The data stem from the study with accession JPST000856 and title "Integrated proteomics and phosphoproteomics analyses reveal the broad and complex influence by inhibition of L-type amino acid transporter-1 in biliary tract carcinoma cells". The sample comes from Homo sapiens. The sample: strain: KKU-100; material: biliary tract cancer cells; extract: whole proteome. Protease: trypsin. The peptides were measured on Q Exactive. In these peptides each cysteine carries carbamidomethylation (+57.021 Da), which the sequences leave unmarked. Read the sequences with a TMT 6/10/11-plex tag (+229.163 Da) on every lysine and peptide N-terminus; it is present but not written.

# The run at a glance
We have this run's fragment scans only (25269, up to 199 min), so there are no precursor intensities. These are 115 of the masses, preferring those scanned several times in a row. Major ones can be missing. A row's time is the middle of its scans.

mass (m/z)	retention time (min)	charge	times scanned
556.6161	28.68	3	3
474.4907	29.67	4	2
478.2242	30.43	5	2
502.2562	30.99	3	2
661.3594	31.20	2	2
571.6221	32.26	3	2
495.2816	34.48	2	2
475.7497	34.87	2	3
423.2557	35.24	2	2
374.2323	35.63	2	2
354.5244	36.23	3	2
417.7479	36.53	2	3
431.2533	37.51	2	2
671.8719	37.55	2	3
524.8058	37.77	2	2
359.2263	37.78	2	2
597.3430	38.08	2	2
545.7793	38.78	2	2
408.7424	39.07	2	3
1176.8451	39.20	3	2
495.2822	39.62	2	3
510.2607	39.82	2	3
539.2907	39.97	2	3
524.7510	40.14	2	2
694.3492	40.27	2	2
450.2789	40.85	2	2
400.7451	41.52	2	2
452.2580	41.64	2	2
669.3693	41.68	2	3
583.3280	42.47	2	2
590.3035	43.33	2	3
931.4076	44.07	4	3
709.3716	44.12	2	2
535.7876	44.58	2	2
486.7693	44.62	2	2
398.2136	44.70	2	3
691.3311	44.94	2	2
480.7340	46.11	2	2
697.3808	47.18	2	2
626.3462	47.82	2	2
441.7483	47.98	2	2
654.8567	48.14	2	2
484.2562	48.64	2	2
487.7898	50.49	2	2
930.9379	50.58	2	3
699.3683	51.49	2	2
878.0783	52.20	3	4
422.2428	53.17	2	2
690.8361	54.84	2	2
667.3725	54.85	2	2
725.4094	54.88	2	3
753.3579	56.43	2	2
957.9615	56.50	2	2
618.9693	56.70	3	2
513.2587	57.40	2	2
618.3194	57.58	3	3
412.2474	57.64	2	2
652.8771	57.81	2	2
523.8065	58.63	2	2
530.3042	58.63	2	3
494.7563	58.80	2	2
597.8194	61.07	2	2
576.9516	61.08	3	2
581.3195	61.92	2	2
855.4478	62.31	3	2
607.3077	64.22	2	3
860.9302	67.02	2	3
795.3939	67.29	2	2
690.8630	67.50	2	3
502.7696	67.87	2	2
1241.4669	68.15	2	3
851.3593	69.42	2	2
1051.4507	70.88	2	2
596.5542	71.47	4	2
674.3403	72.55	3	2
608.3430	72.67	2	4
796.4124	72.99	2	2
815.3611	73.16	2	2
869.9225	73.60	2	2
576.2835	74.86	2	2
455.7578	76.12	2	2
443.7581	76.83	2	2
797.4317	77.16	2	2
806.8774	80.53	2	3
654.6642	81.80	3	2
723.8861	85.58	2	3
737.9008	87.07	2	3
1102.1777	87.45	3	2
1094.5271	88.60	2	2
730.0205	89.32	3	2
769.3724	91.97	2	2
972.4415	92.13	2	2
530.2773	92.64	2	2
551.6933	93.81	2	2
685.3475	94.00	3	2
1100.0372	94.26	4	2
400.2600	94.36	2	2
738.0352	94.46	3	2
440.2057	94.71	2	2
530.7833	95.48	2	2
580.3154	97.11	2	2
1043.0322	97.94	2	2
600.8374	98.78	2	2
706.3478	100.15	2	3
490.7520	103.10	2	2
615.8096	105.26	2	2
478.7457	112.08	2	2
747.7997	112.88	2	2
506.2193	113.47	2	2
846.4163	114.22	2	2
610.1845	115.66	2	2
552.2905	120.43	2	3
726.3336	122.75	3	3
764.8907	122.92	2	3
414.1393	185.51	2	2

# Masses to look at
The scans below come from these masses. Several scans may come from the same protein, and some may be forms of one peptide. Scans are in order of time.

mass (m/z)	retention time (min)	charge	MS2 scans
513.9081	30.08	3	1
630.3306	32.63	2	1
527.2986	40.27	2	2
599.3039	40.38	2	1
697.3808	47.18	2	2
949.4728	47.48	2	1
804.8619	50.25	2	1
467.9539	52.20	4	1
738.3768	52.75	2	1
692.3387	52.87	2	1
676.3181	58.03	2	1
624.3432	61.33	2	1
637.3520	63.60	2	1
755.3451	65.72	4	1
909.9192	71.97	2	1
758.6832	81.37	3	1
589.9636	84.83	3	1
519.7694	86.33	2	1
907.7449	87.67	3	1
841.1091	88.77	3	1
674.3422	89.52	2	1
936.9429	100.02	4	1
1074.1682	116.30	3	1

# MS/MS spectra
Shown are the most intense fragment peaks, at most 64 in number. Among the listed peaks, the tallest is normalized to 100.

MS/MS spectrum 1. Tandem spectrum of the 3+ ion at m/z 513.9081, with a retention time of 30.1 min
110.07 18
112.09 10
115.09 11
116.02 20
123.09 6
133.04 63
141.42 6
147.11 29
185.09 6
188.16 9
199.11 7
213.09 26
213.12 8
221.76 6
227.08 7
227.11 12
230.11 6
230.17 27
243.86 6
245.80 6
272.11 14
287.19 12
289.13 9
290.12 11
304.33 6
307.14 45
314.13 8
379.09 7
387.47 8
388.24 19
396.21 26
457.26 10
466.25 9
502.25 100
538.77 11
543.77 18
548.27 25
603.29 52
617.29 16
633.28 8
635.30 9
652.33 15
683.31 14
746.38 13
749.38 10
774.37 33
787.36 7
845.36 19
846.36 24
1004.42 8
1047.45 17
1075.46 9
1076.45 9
Ion assignments: none
What it could be: unknown

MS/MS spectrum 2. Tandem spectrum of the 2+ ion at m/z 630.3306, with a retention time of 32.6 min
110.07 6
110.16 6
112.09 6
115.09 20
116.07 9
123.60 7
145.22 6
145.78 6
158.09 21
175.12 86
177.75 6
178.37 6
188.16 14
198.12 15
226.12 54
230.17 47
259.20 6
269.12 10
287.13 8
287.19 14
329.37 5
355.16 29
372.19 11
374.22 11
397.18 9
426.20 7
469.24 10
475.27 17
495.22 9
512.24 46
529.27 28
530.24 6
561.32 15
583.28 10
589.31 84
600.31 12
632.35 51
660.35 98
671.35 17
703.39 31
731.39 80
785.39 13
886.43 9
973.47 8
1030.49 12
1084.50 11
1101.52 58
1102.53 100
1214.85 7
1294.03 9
Ion assignments:
660.35: b5
175.12: y1
589.31: b4
731.39: b6
226.12: internal PQ
632.35: a5
230.17: cleaved tag
512.24: y4-NH3
703.39: a6
355.16: internal PQE
529.27: y4
158.09: y1-NH3
671.35: y6
475.27: b3
198.12: internal PQ-CO
561.32: a4
287.19: b1
785.39: y7
600.31: y5
374.22: b2
583.28: y5-NH3
886.43: y8
287.13: y2-NH3
973.47: y9
426.20: internal APQE
259.20: a1
112.09: imm. R-NH3
What it could be:
1) GSTNAAPQER (0.99)
Source protein: Protein TASOR (TASOR, Q9UK61)

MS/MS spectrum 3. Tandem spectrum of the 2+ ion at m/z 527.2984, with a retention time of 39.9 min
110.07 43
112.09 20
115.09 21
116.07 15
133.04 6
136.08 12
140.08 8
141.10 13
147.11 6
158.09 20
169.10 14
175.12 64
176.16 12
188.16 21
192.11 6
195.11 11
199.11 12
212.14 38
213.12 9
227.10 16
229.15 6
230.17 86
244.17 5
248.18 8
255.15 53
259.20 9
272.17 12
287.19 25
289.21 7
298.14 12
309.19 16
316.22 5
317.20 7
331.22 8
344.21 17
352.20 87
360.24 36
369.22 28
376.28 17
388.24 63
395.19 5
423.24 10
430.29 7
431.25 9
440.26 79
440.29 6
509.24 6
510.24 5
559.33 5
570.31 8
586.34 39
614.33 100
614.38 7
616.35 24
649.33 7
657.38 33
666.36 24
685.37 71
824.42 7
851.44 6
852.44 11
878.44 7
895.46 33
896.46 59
Ion assignments:
614.33: b4
352.20: y3-NH3
230.17: cleaved tag
440.26: y4
685.37: b5
175.12: y1
388.24: b2
255.15: y2-NH3
586.34: a4
360.24: a2
657.38: a5
369.22: y3
287.19: b1
666.36: y6
158.09: y1-NH3
112.09: imm. R-NH3
227.10: internal PE
169.10: internal AP
141.10: internal AP-CO
199.11: internal TP
298.14: internal PEA
272.17: y2
195.11: internal PP
423.24: y4-NH3
259.20: a1
649.33: y6-NH3
395.19: internal PEAP
What it could be:
1) GTPEAPPR (0.99)
Source protein: EH domain-binding protein 1-like protein 1 (EHBP1L1, Q8N3D4)

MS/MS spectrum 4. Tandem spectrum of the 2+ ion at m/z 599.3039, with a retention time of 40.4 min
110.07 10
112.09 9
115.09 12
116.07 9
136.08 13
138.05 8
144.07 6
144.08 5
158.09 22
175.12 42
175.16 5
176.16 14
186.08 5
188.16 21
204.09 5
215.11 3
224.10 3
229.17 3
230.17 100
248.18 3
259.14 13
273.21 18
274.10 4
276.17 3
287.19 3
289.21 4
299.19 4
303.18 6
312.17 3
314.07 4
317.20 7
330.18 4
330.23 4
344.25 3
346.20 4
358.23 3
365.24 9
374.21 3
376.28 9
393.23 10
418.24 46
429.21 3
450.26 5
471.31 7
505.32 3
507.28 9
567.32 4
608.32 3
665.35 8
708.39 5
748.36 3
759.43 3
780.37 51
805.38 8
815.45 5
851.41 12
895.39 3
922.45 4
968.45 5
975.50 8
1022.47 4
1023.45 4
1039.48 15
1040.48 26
Ion assignments:
230.17: cleaved tag
780.37: b6
418.24: y4
175.12: y1
158.09: y1-NH3
136.08: imm. Y
259.14: y2-NH3
851.41: b7
393.23: b1
507.28: b3
112.09: imm. R-NH3
365.24: a1
665.35: b5
805.38: y9
450.26: b2
274.10: internal TGD
330.18: y3-NH3
922.45: b8
276.17: y2
608.32: b4
748.36: y8
What it could be:
1) YGGTGDAATR (0.99)
Source protein: Aldehyde dehydrogenase, dimeric NADP-preferring (ALDH3A1, P30838)

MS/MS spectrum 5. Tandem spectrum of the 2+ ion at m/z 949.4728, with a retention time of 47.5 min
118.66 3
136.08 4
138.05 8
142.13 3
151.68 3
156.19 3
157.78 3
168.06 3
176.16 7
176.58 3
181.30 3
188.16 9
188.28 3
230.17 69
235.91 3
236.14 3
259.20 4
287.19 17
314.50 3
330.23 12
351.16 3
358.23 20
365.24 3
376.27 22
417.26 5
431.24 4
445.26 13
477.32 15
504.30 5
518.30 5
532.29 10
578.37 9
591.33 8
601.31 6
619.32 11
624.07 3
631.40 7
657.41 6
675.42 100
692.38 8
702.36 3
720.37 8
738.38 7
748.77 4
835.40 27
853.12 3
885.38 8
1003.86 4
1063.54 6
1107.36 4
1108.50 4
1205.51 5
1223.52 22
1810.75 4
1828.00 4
Ion assignments:
675.42: y4
230.17: cleaved tag
835.40: b7
376.27: y1
1223.52: b11
358.23: b2
287.19: b1
477.32: y2
445.26: b3
330.23: a2
619.32: b5
532.29: b4
578.37: y3
692.38: a6
720.37: b6
591.33: a5
1063.54: y8
657.41: y4-H2O
601.31: b5-H2O
417.26: a3
504.30: a4
1205.51: b11-H2O
259.20: a1
1108.50: b10
702.36: b6-H2O
What it could be:
1) GASSSTN(+0.98)DASDPTTK (0.99)
Source protein: Carboxypeptidase D (CPD, O75976)

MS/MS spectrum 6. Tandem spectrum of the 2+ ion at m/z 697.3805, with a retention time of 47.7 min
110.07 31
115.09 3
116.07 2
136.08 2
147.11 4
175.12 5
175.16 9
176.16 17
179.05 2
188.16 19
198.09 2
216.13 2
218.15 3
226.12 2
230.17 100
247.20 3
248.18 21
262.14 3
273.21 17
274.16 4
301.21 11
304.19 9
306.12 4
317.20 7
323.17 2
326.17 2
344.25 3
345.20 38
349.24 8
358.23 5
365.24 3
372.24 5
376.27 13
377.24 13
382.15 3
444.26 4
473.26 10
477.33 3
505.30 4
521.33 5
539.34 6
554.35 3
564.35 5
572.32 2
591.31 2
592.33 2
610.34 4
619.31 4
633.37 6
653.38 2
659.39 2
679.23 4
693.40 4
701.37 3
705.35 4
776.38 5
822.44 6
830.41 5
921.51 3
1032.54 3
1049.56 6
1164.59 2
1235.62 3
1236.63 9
Ion assignments:
230.17: cleaved tag
345.20: b1
376.27: y1
473.26: b2
317.20: a1
1049.56: y7
822.44: y5
564.35: y3
830.41: b5
693.40: y4
1032.54: y7-NH3
477.33: y2
921.51: y6
701.37: b4
572.32: b3
What it could be:
1) N(+0.98)QVEESTK (0.99)
Source protein: Sarcolemmal membrane-associated protein (SLMAP, Q14BN4)

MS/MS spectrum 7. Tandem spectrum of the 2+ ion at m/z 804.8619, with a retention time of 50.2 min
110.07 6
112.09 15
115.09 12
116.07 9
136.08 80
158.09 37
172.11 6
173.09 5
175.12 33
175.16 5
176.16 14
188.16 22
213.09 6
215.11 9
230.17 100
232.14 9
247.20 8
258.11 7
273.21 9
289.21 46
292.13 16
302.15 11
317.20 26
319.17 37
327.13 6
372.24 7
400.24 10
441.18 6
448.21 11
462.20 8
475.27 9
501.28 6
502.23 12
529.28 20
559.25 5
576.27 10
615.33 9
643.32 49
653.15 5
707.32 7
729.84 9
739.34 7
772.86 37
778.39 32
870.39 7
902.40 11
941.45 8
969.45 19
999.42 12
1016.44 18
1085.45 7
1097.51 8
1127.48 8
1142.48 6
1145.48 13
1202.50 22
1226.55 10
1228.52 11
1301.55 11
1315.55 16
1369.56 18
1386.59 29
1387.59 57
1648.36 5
Ion assignments:
230.17: cleaved tag
136.08: imm. Y
643.32: b4-CH4SO
289.21: a1
158.09: y1-NH3
772.86: precursor-CH4SO++
319.17: y3
175.12: y1
317.20: b1
529.28: b3-CH4SO
969.45: b6-CH4SO
1016.44: y8
112.09: imm. R-NH3
1145.48: y9
999.42: y8-NH3
448.21: y4
302.15: y3-NH3
1228.52: y10-CH4SO
902.40: y7
400.24: b2-CH4SO
1226.55: b8-CH4SO
576.27: y5
215.11: y2-NH3
232.14: y2
1097.51: b7-CH4SO
1127.48: y9-H2O
870.39: b5
707.32: b4
739.34: y6
441.18: internal NYY
559.25: y5-NH3
What it could be:
1) SM(+15.99)ENYYQESGR (0.99)
Source protein: ATP-dependent DNA helicase Q1 (RECQL, P46063)

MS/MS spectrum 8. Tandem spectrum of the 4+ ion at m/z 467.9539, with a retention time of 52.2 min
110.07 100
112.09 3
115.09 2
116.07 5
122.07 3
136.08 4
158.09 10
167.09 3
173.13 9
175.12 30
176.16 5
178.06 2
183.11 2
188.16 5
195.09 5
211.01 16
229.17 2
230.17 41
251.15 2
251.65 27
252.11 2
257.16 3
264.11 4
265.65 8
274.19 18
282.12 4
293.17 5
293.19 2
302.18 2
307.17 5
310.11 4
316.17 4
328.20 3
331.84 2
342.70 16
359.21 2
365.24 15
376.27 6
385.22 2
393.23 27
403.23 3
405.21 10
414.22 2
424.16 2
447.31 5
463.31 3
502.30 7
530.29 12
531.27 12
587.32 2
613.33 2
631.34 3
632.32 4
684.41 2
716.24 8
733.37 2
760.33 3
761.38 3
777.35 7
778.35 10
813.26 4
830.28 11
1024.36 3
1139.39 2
Ion assignments: none
What it could be: none found

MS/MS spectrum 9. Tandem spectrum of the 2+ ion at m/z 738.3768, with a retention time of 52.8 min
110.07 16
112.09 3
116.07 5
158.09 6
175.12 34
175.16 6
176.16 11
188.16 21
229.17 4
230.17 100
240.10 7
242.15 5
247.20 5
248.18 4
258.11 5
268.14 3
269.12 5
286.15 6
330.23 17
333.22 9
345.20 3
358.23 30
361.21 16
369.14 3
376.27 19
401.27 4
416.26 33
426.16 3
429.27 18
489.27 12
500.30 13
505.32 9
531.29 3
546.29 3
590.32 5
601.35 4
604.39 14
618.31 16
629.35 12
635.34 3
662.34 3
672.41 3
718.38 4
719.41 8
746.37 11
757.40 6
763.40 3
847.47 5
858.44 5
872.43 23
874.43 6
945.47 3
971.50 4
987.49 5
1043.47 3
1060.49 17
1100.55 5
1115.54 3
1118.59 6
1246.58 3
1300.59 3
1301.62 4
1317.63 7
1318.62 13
Ion assignments:
230.17: cleaved tag
175.12: y1
416.26: y3
1060.49: b7
361.21: b1
618.31: b3
489.27: b2
746.37: b4
333.22: a1
158.09: y1-NH3
286.15: y2-NH3
874.43: b5
858.44: y7
590.32: a3
987.49: y8
718.38: a4
1115.54: y9
1043.47: b7-NH3
112.09: imm. R-NH3
531.29: y4
945.47: b6
What it could be:
1) MQEQQADLQR (0.99)
Source protein: Dynactin subunit 1 (DCTN1, Q14203)

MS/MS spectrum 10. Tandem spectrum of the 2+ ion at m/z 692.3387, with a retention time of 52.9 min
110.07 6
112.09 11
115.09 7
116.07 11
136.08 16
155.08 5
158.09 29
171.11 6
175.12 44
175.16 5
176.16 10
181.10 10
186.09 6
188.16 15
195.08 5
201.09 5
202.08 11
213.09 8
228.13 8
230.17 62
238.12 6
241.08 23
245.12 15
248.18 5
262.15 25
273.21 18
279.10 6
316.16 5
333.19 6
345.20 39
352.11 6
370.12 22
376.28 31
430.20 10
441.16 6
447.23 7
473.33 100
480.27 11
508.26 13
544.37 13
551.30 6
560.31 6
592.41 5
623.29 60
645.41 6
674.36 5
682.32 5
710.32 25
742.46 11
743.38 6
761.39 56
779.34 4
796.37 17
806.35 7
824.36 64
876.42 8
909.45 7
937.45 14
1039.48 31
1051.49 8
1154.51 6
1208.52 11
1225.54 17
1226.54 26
Ion assignments:
824.36: b5
230.17: cleaved tag
623.29: b3
761.39: y7
175.12: y1
345.20: b1
1039.48: y9
158.09: y1-NH3
262.15: y2
710.32: b4
796.37: a5
136.08: imm. Y
245.12: y2-NH3
937.45: b6
508.26: b2
480.27: a2
202.08: internal SN
112.09: imm. R-NH3
430.20: y4-NH3
228.13: internal NL
876.42: y8
1051.49: b7
909.45: a6
447.23: y4
806.35: b5-H2O
333.19: y3
279.10: internal YD
560.31: y5
186.09: internal NA
743.38: y7-H2O
682.32: a4
674.36: y6
316.16: y3-NH3
What it could be:
1) DYDSNLNASR (0.99)
Source protein: Inositol 1,4,5-trisphosphate-gated calcium channel ITPR3 (ITPR3, Q14573)

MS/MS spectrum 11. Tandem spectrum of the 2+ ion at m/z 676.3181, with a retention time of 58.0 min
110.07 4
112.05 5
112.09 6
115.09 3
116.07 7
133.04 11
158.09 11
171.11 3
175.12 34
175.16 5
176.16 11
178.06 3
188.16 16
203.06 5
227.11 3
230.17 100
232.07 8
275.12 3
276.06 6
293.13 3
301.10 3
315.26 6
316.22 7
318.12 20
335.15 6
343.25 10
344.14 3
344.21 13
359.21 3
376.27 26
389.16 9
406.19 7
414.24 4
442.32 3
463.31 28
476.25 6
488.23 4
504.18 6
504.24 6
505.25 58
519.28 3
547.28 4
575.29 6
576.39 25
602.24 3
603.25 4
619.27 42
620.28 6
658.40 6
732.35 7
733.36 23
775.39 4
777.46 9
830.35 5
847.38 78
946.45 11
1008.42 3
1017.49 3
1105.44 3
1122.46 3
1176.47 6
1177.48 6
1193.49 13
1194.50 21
Ion assignments:
230.17: cleaved tag
847.38: b5
505.25: y4
619.27: b3
175.12: y1
733.36: y6
318.12: y2-NH3
344.21: b1
158.09: y1-NH3
133.04: imm. C(cam)
946.45: b6
389.16: y3-NH3
232.07: internal AC
732.35: b4
316.22: a1
406.19: y3
112.09: imm. R-NH3
504.24: b2
276.06: internal CD
476.25: a2
335.15: y2
620.28: y5
504.18: internal CDLD
830.35: b5-NH3
488.23: y4-NH3
603.25: y5-NH3
1008.42: y8
1017.49: b7
344.14: internal DLD
171.11: internal VA
602.24: b3-NH3
What it could be:
1) NCDLDVACR (0.99)
Source protein: Aldehyde dehydrogenase, dimeric NADP-preferring (ALDH3A1, P30838)

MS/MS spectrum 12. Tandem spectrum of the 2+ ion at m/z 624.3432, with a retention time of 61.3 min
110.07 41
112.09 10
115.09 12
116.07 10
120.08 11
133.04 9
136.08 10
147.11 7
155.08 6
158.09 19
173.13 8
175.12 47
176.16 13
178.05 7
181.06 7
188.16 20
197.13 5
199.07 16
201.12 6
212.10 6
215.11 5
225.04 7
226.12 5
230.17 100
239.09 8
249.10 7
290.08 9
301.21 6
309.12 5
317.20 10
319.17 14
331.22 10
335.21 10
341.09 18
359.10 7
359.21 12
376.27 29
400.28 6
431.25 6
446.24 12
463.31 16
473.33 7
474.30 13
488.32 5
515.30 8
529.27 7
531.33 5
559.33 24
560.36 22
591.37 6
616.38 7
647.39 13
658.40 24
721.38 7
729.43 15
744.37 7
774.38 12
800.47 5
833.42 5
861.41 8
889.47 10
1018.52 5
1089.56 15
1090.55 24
Ion assignments:
230.17: cleaved tag
175.12: y1
559.33: b3
658.40: b4
158.09: y1-NH3
729.43: b5
319.17: y3
446.24: b2
359.21: b1
112.09: imm. R-NH3
889.47: y9
331.22: a1
215.11: y2-NH3
531.33: a3
800.47: b6
What it could be:
1) ESLVAAESGR (0.99)
Source protein: GATOR2 complex protein WDR24 (WDR24, Q96S15)

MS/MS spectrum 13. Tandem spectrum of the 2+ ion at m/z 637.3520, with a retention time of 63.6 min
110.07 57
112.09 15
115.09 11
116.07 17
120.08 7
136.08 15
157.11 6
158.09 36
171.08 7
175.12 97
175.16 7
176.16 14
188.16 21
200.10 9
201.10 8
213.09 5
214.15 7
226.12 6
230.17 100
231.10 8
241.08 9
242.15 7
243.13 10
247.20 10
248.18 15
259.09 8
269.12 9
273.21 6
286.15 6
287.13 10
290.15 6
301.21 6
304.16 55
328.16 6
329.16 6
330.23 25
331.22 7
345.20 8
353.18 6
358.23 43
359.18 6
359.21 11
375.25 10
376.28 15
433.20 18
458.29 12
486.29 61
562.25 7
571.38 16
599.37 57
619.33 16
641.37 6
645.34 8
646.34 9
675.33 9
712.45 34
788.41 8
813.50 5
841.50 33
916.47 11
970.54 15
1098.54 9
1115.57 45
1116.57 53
Ion assignments:
230.17: cleaved tag
175.12: y1
486.29: b2
599.37: b3
304.16: y2
358.23: b1
158.09: y1-NH3
712.45: b4
841.50: b5
330.23: a1
433.20: y3
571.38: a3
112.09: imm. R-NH3
970.54: b6
458.29: a2
916.47: y7
287.13: y2-NH3
243.13: internal LE
241.08: internal EE-H2O
675.33: y5
788.41: y6
259.09: internal EE
231.10: internal EE-CO
242.15: internal QL
562.25: y4
214.15: internal QL-CO
157.11: y1-H2O
286.15: y2-H2O
329.16: y5-H2O++
813.50: a5
What it could be:
1) QQLLEEER (0.99)
Source protein: Ribosome biogenesis protein SLX9 homolog (SLX9, Q9NSI2)

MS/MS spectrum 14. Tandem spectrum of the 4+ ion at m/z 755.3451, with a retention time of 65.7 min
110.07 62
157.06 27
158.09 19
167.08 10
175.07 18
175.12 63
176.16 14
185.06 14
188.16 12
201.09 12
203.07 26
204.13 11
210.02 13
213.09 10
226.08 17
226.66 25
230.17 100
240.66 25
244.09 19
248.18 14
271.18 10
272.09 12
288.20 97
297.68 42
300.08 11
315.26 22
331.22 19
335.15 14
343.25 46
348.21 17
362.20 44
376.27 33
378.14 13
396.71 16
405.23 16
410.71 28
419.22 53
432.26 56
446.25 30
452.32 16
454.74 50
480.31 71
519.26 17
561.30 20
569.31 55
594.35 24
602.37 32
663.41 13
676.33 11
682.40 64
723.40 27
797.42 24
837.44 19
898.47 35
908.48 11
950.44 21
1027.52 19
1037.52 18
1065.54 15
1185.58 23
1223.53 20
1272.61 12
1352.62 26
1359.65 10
Ion assignments:
230.17: cleaved tag
288.20: y2
480.31: b2
682.40: y6
175.12: y1
110.07: imm. H
432.26: y4
569.31: y5
419.22: b5++
454.74: b6++
343.25: b1
362.20: b4++
297.68: b3++
898.47: y8
410.71: b5-NH3++
157.06: internal SS-H2O
723.40: b4
1352.62: b10-H2O
203.07: internal DS
240.66: b2++
594.35: b3
797.42: y7
1185.58: y11
315.26: a1
837.44: b5
1027.52: y9
244.09: internal NE
158.09: y1-NH3
1037.52: b7
175.07: internal SS
226.08: internal NE-H2O
519.26: b7++
452.32: a2
185.06: internal DS-H2O
1272.61: y12
201.09: internal AE
908.48: b6
1359.65: y13
271.18: y2-NH3
What it could be:
1) LHNENAEMDSDSSSSGTETDLHGSLR (0.99)
Source protein: Ubiquitin-conjugating enzyme E2 Z (UBE2Z, Q9H832)

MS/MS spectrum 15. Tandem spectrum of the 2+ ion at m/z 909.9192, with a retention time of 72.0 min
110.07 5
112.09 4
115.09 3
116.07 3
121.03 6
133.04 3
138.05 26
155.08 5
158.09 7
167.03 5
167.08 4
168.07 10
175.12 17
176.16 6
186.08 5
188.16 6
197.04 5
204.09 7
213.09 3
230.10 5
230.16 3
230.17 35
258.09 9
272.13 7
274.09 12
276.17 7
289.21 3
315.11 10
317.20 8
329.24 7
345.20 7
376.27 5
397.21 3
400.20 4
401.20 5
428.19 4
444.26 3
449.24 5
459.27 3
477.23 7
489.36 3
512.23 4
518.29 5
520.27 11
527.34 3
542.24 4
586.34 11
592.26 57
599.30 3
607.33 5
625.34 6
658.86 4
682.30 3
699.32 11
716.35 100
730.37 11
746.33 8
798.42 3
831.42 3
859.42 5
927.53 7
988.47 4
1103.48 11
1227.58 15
Ion assignments:
716.35: y6
592.26: b3
230.17: cleaved tag
175.12: y1
1227.58: y11
699.32: y6-NH3
1103.48: b8
315.11: internal PCG
258.09: internal PC
746.33: b5
317.20: b1
272.13: y2-NH3
158.09: y1-NH3
477.23: b2
155.08: internal PG
859.42: b6
449.24: a2
230.10: internal PC-CO
512.23: internal PGLED
112.09: imm. R-NH3
428.19: internal PCGL
542.24: internal PCGLN
988.47: b7
213.09: internal DP
831.42: a6
133.04: imm. C(cam)
289.21: a1
459.27: y4
397.21: internal PGLE
What it could be:
1) SCDPGLEDPCGLNR (0.99)
Source protein: Exportin-5 (XPO5, Q9HAV4)

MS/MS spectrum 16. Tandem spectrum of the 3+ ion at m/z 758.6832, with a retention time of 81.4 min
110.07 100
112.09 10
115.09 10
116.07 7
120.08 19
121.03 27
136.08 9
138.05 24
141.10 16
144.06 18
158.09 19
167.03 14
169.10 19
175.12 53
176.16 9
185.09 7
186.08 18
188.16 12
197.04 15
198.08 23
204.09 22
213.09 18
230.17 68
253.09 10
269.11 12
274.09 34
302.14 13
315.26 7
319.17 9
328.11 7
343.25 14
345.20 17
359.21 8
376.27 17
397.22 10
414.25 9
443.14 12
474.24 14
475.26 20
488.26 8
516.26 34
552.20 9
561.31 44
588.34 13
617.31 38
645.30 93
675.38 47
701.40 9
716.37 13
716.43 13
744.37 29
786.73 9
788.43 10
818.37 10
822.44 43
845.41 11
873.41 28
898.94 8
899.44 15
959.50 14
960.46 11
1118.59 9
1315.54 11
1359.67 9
Ion assignments:
110.07: imm. H
645.30: b4
230.17: cleaved tag
175.12: y1
675.38: y7
822.44: y8
617.31: a4
516.26: b3
744.37: b5
873.41: b6
475.26: y5
120.08: imm. F
158.09: y1-NH3
213.09: internal PD
345.20: b1
959.50: y9
302.14: y3-NH3
588.34: y6
716.37: a5
443.14: internal PDDD
1315.54: b10
845.41: a6
112.09: imm. R-NH3
253.09: internal DH
319.17: y3
488.26: a3
185.09: internal PD-CO
328.11: internal PDD
What it could be:
1) DGNEVEPDDDHFSIGVGSR (0.90)
Source protein: RISC-loading complex subunit TARBP2 (TARBP2, Q15633)

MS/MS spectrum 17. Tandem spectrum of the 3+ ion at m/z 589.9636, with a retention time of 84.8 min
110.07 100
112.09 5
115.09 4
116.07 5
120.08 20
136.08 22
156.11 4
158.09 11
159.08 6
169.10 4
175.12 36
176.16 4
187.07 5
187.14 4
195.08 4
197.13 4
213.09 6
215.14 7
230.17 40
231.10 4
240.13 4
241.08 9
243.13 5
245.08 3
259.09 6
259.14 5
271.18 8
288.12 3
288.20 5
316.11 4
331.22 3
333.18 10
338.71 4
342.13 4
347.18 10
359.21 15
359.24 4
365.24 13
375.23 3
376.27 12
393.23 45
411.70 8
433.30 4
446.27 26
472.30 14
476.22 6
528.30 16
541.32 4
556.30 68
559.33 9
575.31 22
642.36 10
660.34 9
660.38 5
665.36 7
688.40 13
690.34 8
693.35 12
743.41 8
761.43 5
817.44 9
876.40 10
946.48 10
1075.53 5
Ion assignments:
110.07: imm. H
556.30: b2
393.23: b1
230.17: cleaved tag
175.12: y1
446.27: y4
575.31: y5
136.08: imm. Y
528.30: a2
365.24: a1
688.40: y6
693.35: b3
158.09: y1-NH3
347.18: b3++
946.48: y8
241.08: internal EE-H2O
817.44: y7
411.70: b4++
271.18: y2-NH3
215.14: internal EL-CO
665.36: a3
259.09: internal EE
159.08: internal SA
476.22: b5++
288.20: y2
243.13: internal EL
112.09: imm. R-NH3
1075.53: y9
231.10: internal EE-CO
359.24: y3
288.12: internal ESA
What it could be:
1) YYHEEELESALR (0.99)
Source protein: Carboxypeptidase D (CPD, O75976)

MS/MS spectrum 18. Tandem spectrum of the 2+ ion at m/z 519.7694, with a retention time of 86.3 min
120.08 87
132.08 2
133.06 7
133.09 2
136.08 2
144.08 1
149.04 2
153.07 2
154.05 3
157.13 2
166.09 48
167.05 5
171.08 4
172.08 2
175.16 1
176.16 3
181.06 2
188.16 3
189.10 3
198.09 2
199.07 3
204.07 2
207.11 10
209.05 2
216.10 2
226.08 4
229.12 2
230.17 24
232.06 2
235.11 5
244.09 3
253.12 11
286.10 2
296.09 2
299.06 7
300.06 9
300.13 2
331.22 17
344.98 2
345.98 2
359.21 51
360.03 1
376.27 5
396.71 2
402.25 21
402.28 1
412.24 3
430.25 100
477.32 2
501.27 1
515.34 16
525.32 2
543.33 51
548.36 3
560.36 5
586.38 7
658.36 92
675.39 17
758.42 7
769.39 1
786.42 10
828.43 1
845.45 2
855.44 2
Ion assignments:
430.25: b2
658.36: b4
120.08: imm. F
543.33: b3
359.21: b1
166.09: y1
230.17: cleaved tag
402.25: a2
331.22: a1
515.34: a3
253.12: y2
786.42: b5
758.42: a5
235.11: y2-H2O
244.09: internal DQ
412.24: b2-H2O
855.44: b6-H2O
198.09: internal QS-H2O
525.32: b3-H2O
216.10: internal QS
229.12: internal LD
769.39: b5-NH3
What it could be:
1) EALDQSF (0.99)
Source protein: Protein Njmu-R1 (C17orf75, Q9HAS0)

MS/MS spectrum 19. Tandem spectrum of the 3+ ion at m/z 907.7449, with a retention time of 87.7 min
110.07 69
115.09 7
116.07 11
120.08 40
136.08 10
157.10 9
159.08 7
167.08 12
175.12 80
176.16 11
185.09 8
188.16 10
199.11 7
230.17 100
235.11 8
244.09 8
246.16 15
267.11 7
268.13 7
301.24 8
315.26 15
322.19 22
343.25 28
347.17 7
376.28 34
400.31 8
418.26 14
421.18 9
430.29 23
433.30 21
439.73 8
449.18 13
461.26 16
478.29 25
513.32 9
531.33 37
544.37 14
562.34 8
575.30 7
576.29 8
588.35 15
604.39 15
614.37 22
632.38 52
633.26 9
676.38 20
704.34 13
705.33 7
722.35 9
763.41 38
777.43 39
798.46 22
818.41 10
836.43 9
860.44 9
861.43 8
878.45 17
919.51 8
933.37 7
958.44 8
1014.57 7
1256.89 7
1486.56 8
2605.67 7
Ion assignments:
230.17: cleaved tag
175.12: y1
110.07: imm. H
632.38: b4
120.08: imm. F
531.33: b3
343.25: b1
478.29: y3
430.29: b2
798.46: b6-H2O
614.37: b4-H2O
878.45: y7
461.26: y3-NH3
315.26: a1
604.39: a4
704.34: y5-H2O
167.08: internal PS-H2O
722.35: y5
513.32: b3-H2O
860.44: y7-H2O
157.10: internal GV
576.29: y4-NH3
439.73: y7++
861.43: y7-NH3
185.09: internal PS
705.33: y5-NH3
1014.57: b8
575.30: y4-H2O
267.11: internal HE
199.11: internal TP
What it could be:
1) LSTTPSPTS(+79.97)S(+79.97)LHEDGVEDFRR as its M+1 isotope (0.25)
2) LSTTPS(+79.97)PTS(+79.97)SLHEDGVEDFRR as its M+1 isotope (0.25)
3) LSTTPS(+79.97)PTSS(+79.97)LHEDGVEDFRR as its M+1 isotope (0.20)
4) LSTTPS(+79.97)PT(+79.97)SSLHEDGVEDFRR as its M+1 isotope (0.15)
Source protein: TOX high mobility group box family member 4 (TOX4, O94842)

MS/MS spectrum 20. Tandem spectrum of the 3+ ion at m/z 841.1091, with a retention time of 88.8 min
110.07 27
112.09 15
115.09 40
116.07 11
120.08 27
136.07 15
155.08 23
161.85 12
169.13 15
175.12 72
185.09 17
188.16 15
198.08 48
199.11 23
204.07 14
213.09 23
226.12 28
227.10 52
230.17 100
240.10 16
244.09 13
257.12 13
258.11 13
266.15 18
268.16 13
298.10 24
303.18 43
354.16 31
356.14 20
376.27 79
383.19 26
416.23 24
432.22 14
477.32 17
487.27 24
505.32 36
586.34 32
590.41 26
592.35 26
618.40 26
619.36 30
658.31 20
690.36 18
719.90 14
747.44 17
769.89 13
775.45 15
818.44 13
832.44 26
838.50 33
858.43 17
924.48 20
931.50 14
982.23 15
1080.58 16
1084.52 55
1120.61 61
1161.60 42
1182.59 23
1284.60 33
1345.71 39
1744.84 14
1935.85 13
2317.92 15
Ion assignments:
230.17: cleaved tag
175.12: y1
1084.52: y9
303.18: y2
838.50: b6-NH3
1284.60: y11
586.34: b4
619.36: b10++
832.44: b14++
383.19: internal PGLD
416.23: b2
487.27: b3
658.31: y5
356.14: internal EPE
858.43: y7
112.09: imm. R-NH3
432.22: y3
268.16: internal PGL
What it could be:
1) GEAVLRPGLDAEPELSPEEQR (0.99)
Source protein: Protein cholesin (CHLSN, Q9BRJ6)

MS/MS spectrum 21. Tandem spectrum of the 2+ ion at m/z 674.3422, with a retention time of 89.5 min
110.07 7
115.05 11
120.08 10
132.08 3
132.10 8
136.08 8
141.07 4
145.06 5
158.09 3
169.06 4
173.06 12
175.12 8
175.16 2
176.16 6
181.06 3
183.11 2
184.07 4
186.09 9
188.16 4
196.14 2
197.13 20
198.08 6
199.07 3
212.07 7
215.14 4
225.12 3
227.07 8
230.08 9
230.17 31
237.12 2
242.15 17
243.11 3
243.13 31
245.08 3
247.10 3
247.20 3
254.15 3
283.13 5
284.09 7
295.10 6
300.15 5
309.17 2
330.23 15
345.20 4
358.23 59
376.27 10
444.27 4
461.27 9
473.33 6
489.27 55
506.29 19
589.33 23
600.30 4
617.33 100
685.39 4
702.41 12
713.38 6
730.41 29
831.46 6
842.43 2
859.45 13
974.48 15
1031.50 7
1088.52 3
Ion assignments:
617.33: b3
358.23: b1
489.27: b2
243.13: y2-NH3
230.17: cleaved tag
730.41: b4
589.33: a3
242.15: y2-H2O
330.23: a1
974.48: b6
859.45: b5
702.41: a4
173.06: internal DG
115.05: internal GG
186.09: internal GQ
461.27: a2
230.08: internal DGG
132.10: y1
227.07: internal ED-H2O
1031.50: b7
713.38: b4-NH3
831.46: a5
300.15: y3-NH3
145.06: internal DG-CO
600.30: b3-NH3
243.11: internal GGQ
158.09: internal GQ-CO
245.08: internal ED
1088.52: b8
842.43: b5-NH3
What it could be:
1) QMQLEDGGQL (0.99)
Source protein: Ribosome biogenesis protein SLX9 homolog (SLX9, Q9NSI2)

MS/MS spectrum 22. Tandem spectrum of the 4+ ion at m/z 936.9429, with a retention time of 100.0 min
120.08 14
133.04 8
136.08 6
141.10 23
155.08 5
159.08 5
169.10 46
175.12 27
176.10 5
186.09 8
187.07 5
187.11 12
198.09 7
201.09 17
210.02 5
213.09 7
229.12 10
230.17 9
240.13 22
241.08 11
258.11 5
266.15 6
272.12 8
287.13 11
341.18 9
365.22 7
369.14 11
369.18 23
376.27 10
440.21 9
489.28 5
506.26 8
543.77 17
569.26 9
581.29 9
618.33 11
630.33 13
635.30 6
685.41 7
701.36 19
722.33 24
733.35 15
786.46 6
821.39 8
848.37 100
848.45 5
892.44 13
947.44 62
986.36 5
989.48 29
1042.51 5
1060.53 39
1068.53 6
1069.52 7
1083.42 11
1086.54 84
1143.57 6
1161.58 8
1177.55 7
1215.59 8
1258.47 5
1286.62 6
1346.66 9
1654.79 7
Ion assignments:
848.37: b6
1086.54: y10
947.44: b7
169.10: internal PA
1060.53: b8
989.48: y9
175.12: y1
722.33: y6
369.18: internal PAAE
141.10: internal PA-CO
240.13: internal PAA
201.09: internal AE
543.77: y10++
733.35: b5
892.44: y8
187.11: internal VS
618.33: b4
287.13: y2-NH3
229.12: internal VE
581.29: internal PPAVSE
440.21: internal PAAEA
1346.66: b11
230.17: cleaved tag
569.26: internal PAAEAE
506.26: y4
272.12: internal AAE
186.09: internal GQ
821.39: y7
133.04: imm. C(cam)
1215.59: y11
1161.58: b9
1069.52: y10-NH3
365.22: internal PPAV
1654.79: y16
266.15: internal PPA
635.30: y5
1286.62: y12
1143.57: b9-H2O
1068.53: y10-H2O
489.28: b3
258.11: internal EQ
1042.51: b8-H2O
159.08: internal TG
What it could be:
1) GTTEDDVLTGQVEEQCVPAAEAEPPAVSETTER (0.99)
Source protein: Protein TASOR (TASOR, Q9UK61)

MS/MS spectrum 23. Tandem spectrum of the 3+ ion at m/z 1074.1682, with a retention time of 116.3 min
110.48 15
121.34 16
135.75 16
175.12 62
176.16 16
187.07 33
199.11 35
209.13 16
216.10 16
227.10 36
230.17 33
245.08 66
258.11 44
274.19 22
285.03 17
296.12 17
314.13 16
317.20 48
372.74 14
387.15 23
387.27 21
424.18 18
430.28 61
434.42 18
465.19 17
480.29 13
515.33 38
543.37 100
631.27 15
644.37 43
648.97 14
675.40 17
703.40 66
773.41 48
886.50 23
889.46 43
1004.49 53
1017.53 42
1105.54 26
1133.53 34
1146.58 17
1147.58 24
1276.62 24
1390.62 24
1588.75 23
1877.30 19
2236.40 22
Ion assignments:
543.37: b3
245.08: internal ED
703.40: b4
175.12: y1
430.28: b2
1004.49: b7
317.20: b1
773.41: y6
258.11: internal QE
889.46: b6
644.37: y5
1017.53: y8
515.33: y4
227.10: internal PE
199.11: internal PE-CO
1133.53: b8
187.07: internal GE
230.17: cleaved tag
1390.62: b11
387.15: internal EEQ
886.50: y7
274.19: y2
387.27: y3
1146.58: y9
296.12: internal PES-H2O
675.40: a4
314.13: internal PES
216.10: internal SQ
What it could be:
1) SLLCGEDEAADENPESQEMLEEQLVR (0.99)
Source protein: Exportin-5 (XPO5, Q9HAV4)

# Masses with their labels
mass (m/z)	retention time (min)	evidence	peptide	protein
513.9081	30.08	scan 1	unassigned	-
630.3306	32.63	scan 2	GSTNAAPQER	TASOR
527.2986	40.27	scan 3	GTPEAPPR	EHBP1L1
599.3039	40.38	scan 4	YGGTGDAATR	ALDH3A1
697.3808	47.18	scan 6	N(+0.98)QVEESTK	SLMAP
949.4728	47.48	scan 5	GASSSTN(+0.98)DASDPTTK	CPD
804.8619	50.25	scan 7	SM(+15.99)ENYYQESGR	RECQL
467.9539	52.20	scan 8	unassigned	-
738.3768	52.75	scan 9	MQEQQADLQR	DCTN1
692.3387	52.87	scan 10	DYDSNLNASR	ITPR3
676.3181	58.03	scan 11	NCDLDVACR	ALDH3A1
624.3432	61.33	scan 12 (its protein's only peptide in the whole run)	ESLVAAESGR	WDR24 (rests on one peptide)
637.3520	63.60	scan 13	QQLLEEER	SLX9
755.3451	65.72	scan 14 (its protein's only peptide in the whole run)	LHNENAEMDSDSSSSGTETDLHGSLR	UBE2Z (rests on one peptide)
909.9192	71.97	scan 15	SCDPGLEDPCGLNR	XPO5
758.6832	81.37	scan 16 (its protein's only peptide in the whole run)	DGNEVEPDDDHFSIGVGSR	TARBP2 (rests on one peptide)
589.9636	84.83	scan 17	YYHEEELESALR	CPD
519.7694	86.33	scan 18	EALDQSF	C17orf75
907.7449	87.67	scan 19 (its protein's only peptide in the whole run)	LSTTPSPTS(+79.97)S(+79.97)LHEDGVEDFRR as its M+1 isotope (site uncertain)	TOX4 (rests on one peptide)
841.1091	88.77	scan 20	GEAVLRPGLDAEPELSPEEQR	CHLSN
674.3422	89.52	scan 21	QMQLEDGGQL	SLX9
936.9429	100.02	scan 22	GTTEDDVLTGQVEEQCVPAAEAEPPAVSETTER	TASOR
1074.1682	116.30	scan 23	SLLCGEDEAADENPESQEMLEEQLVR	XPO5

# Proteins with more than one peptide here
- Scans 2 and 22: 2 peptides of Protein TASOR (TASOR, Q9UK61). These scans cover residues 508-517 and 987-1019 of its 1670 residues.
- Scans 4 and 11: 2 peptides of Aldehyde dehydrogenase, dimeric NADP-preferring (ALDH3A1, P30838). These scans cover residues 222-230 and 305-314 of its 453 residues.
- Scans 5 and 17: 2 peptides of Carboxypeptidase D (CPD, O75976). These scans cover residues 58-69 and 886-900 of its 1380 residues.
- Scans 13 and 21: 2 peptides of Ribosome biogenesis protein SLX9 homolog (SLX9, Q9NSI2). These scans cover residues 187-194 and 221-230 of its 230 residues.
- Scans 15 and 23: 2 peptides of Exportin-5 (XPO5, Q9HAV4). These scans cover residues 705-718 and 938-963 of its 1204 residues.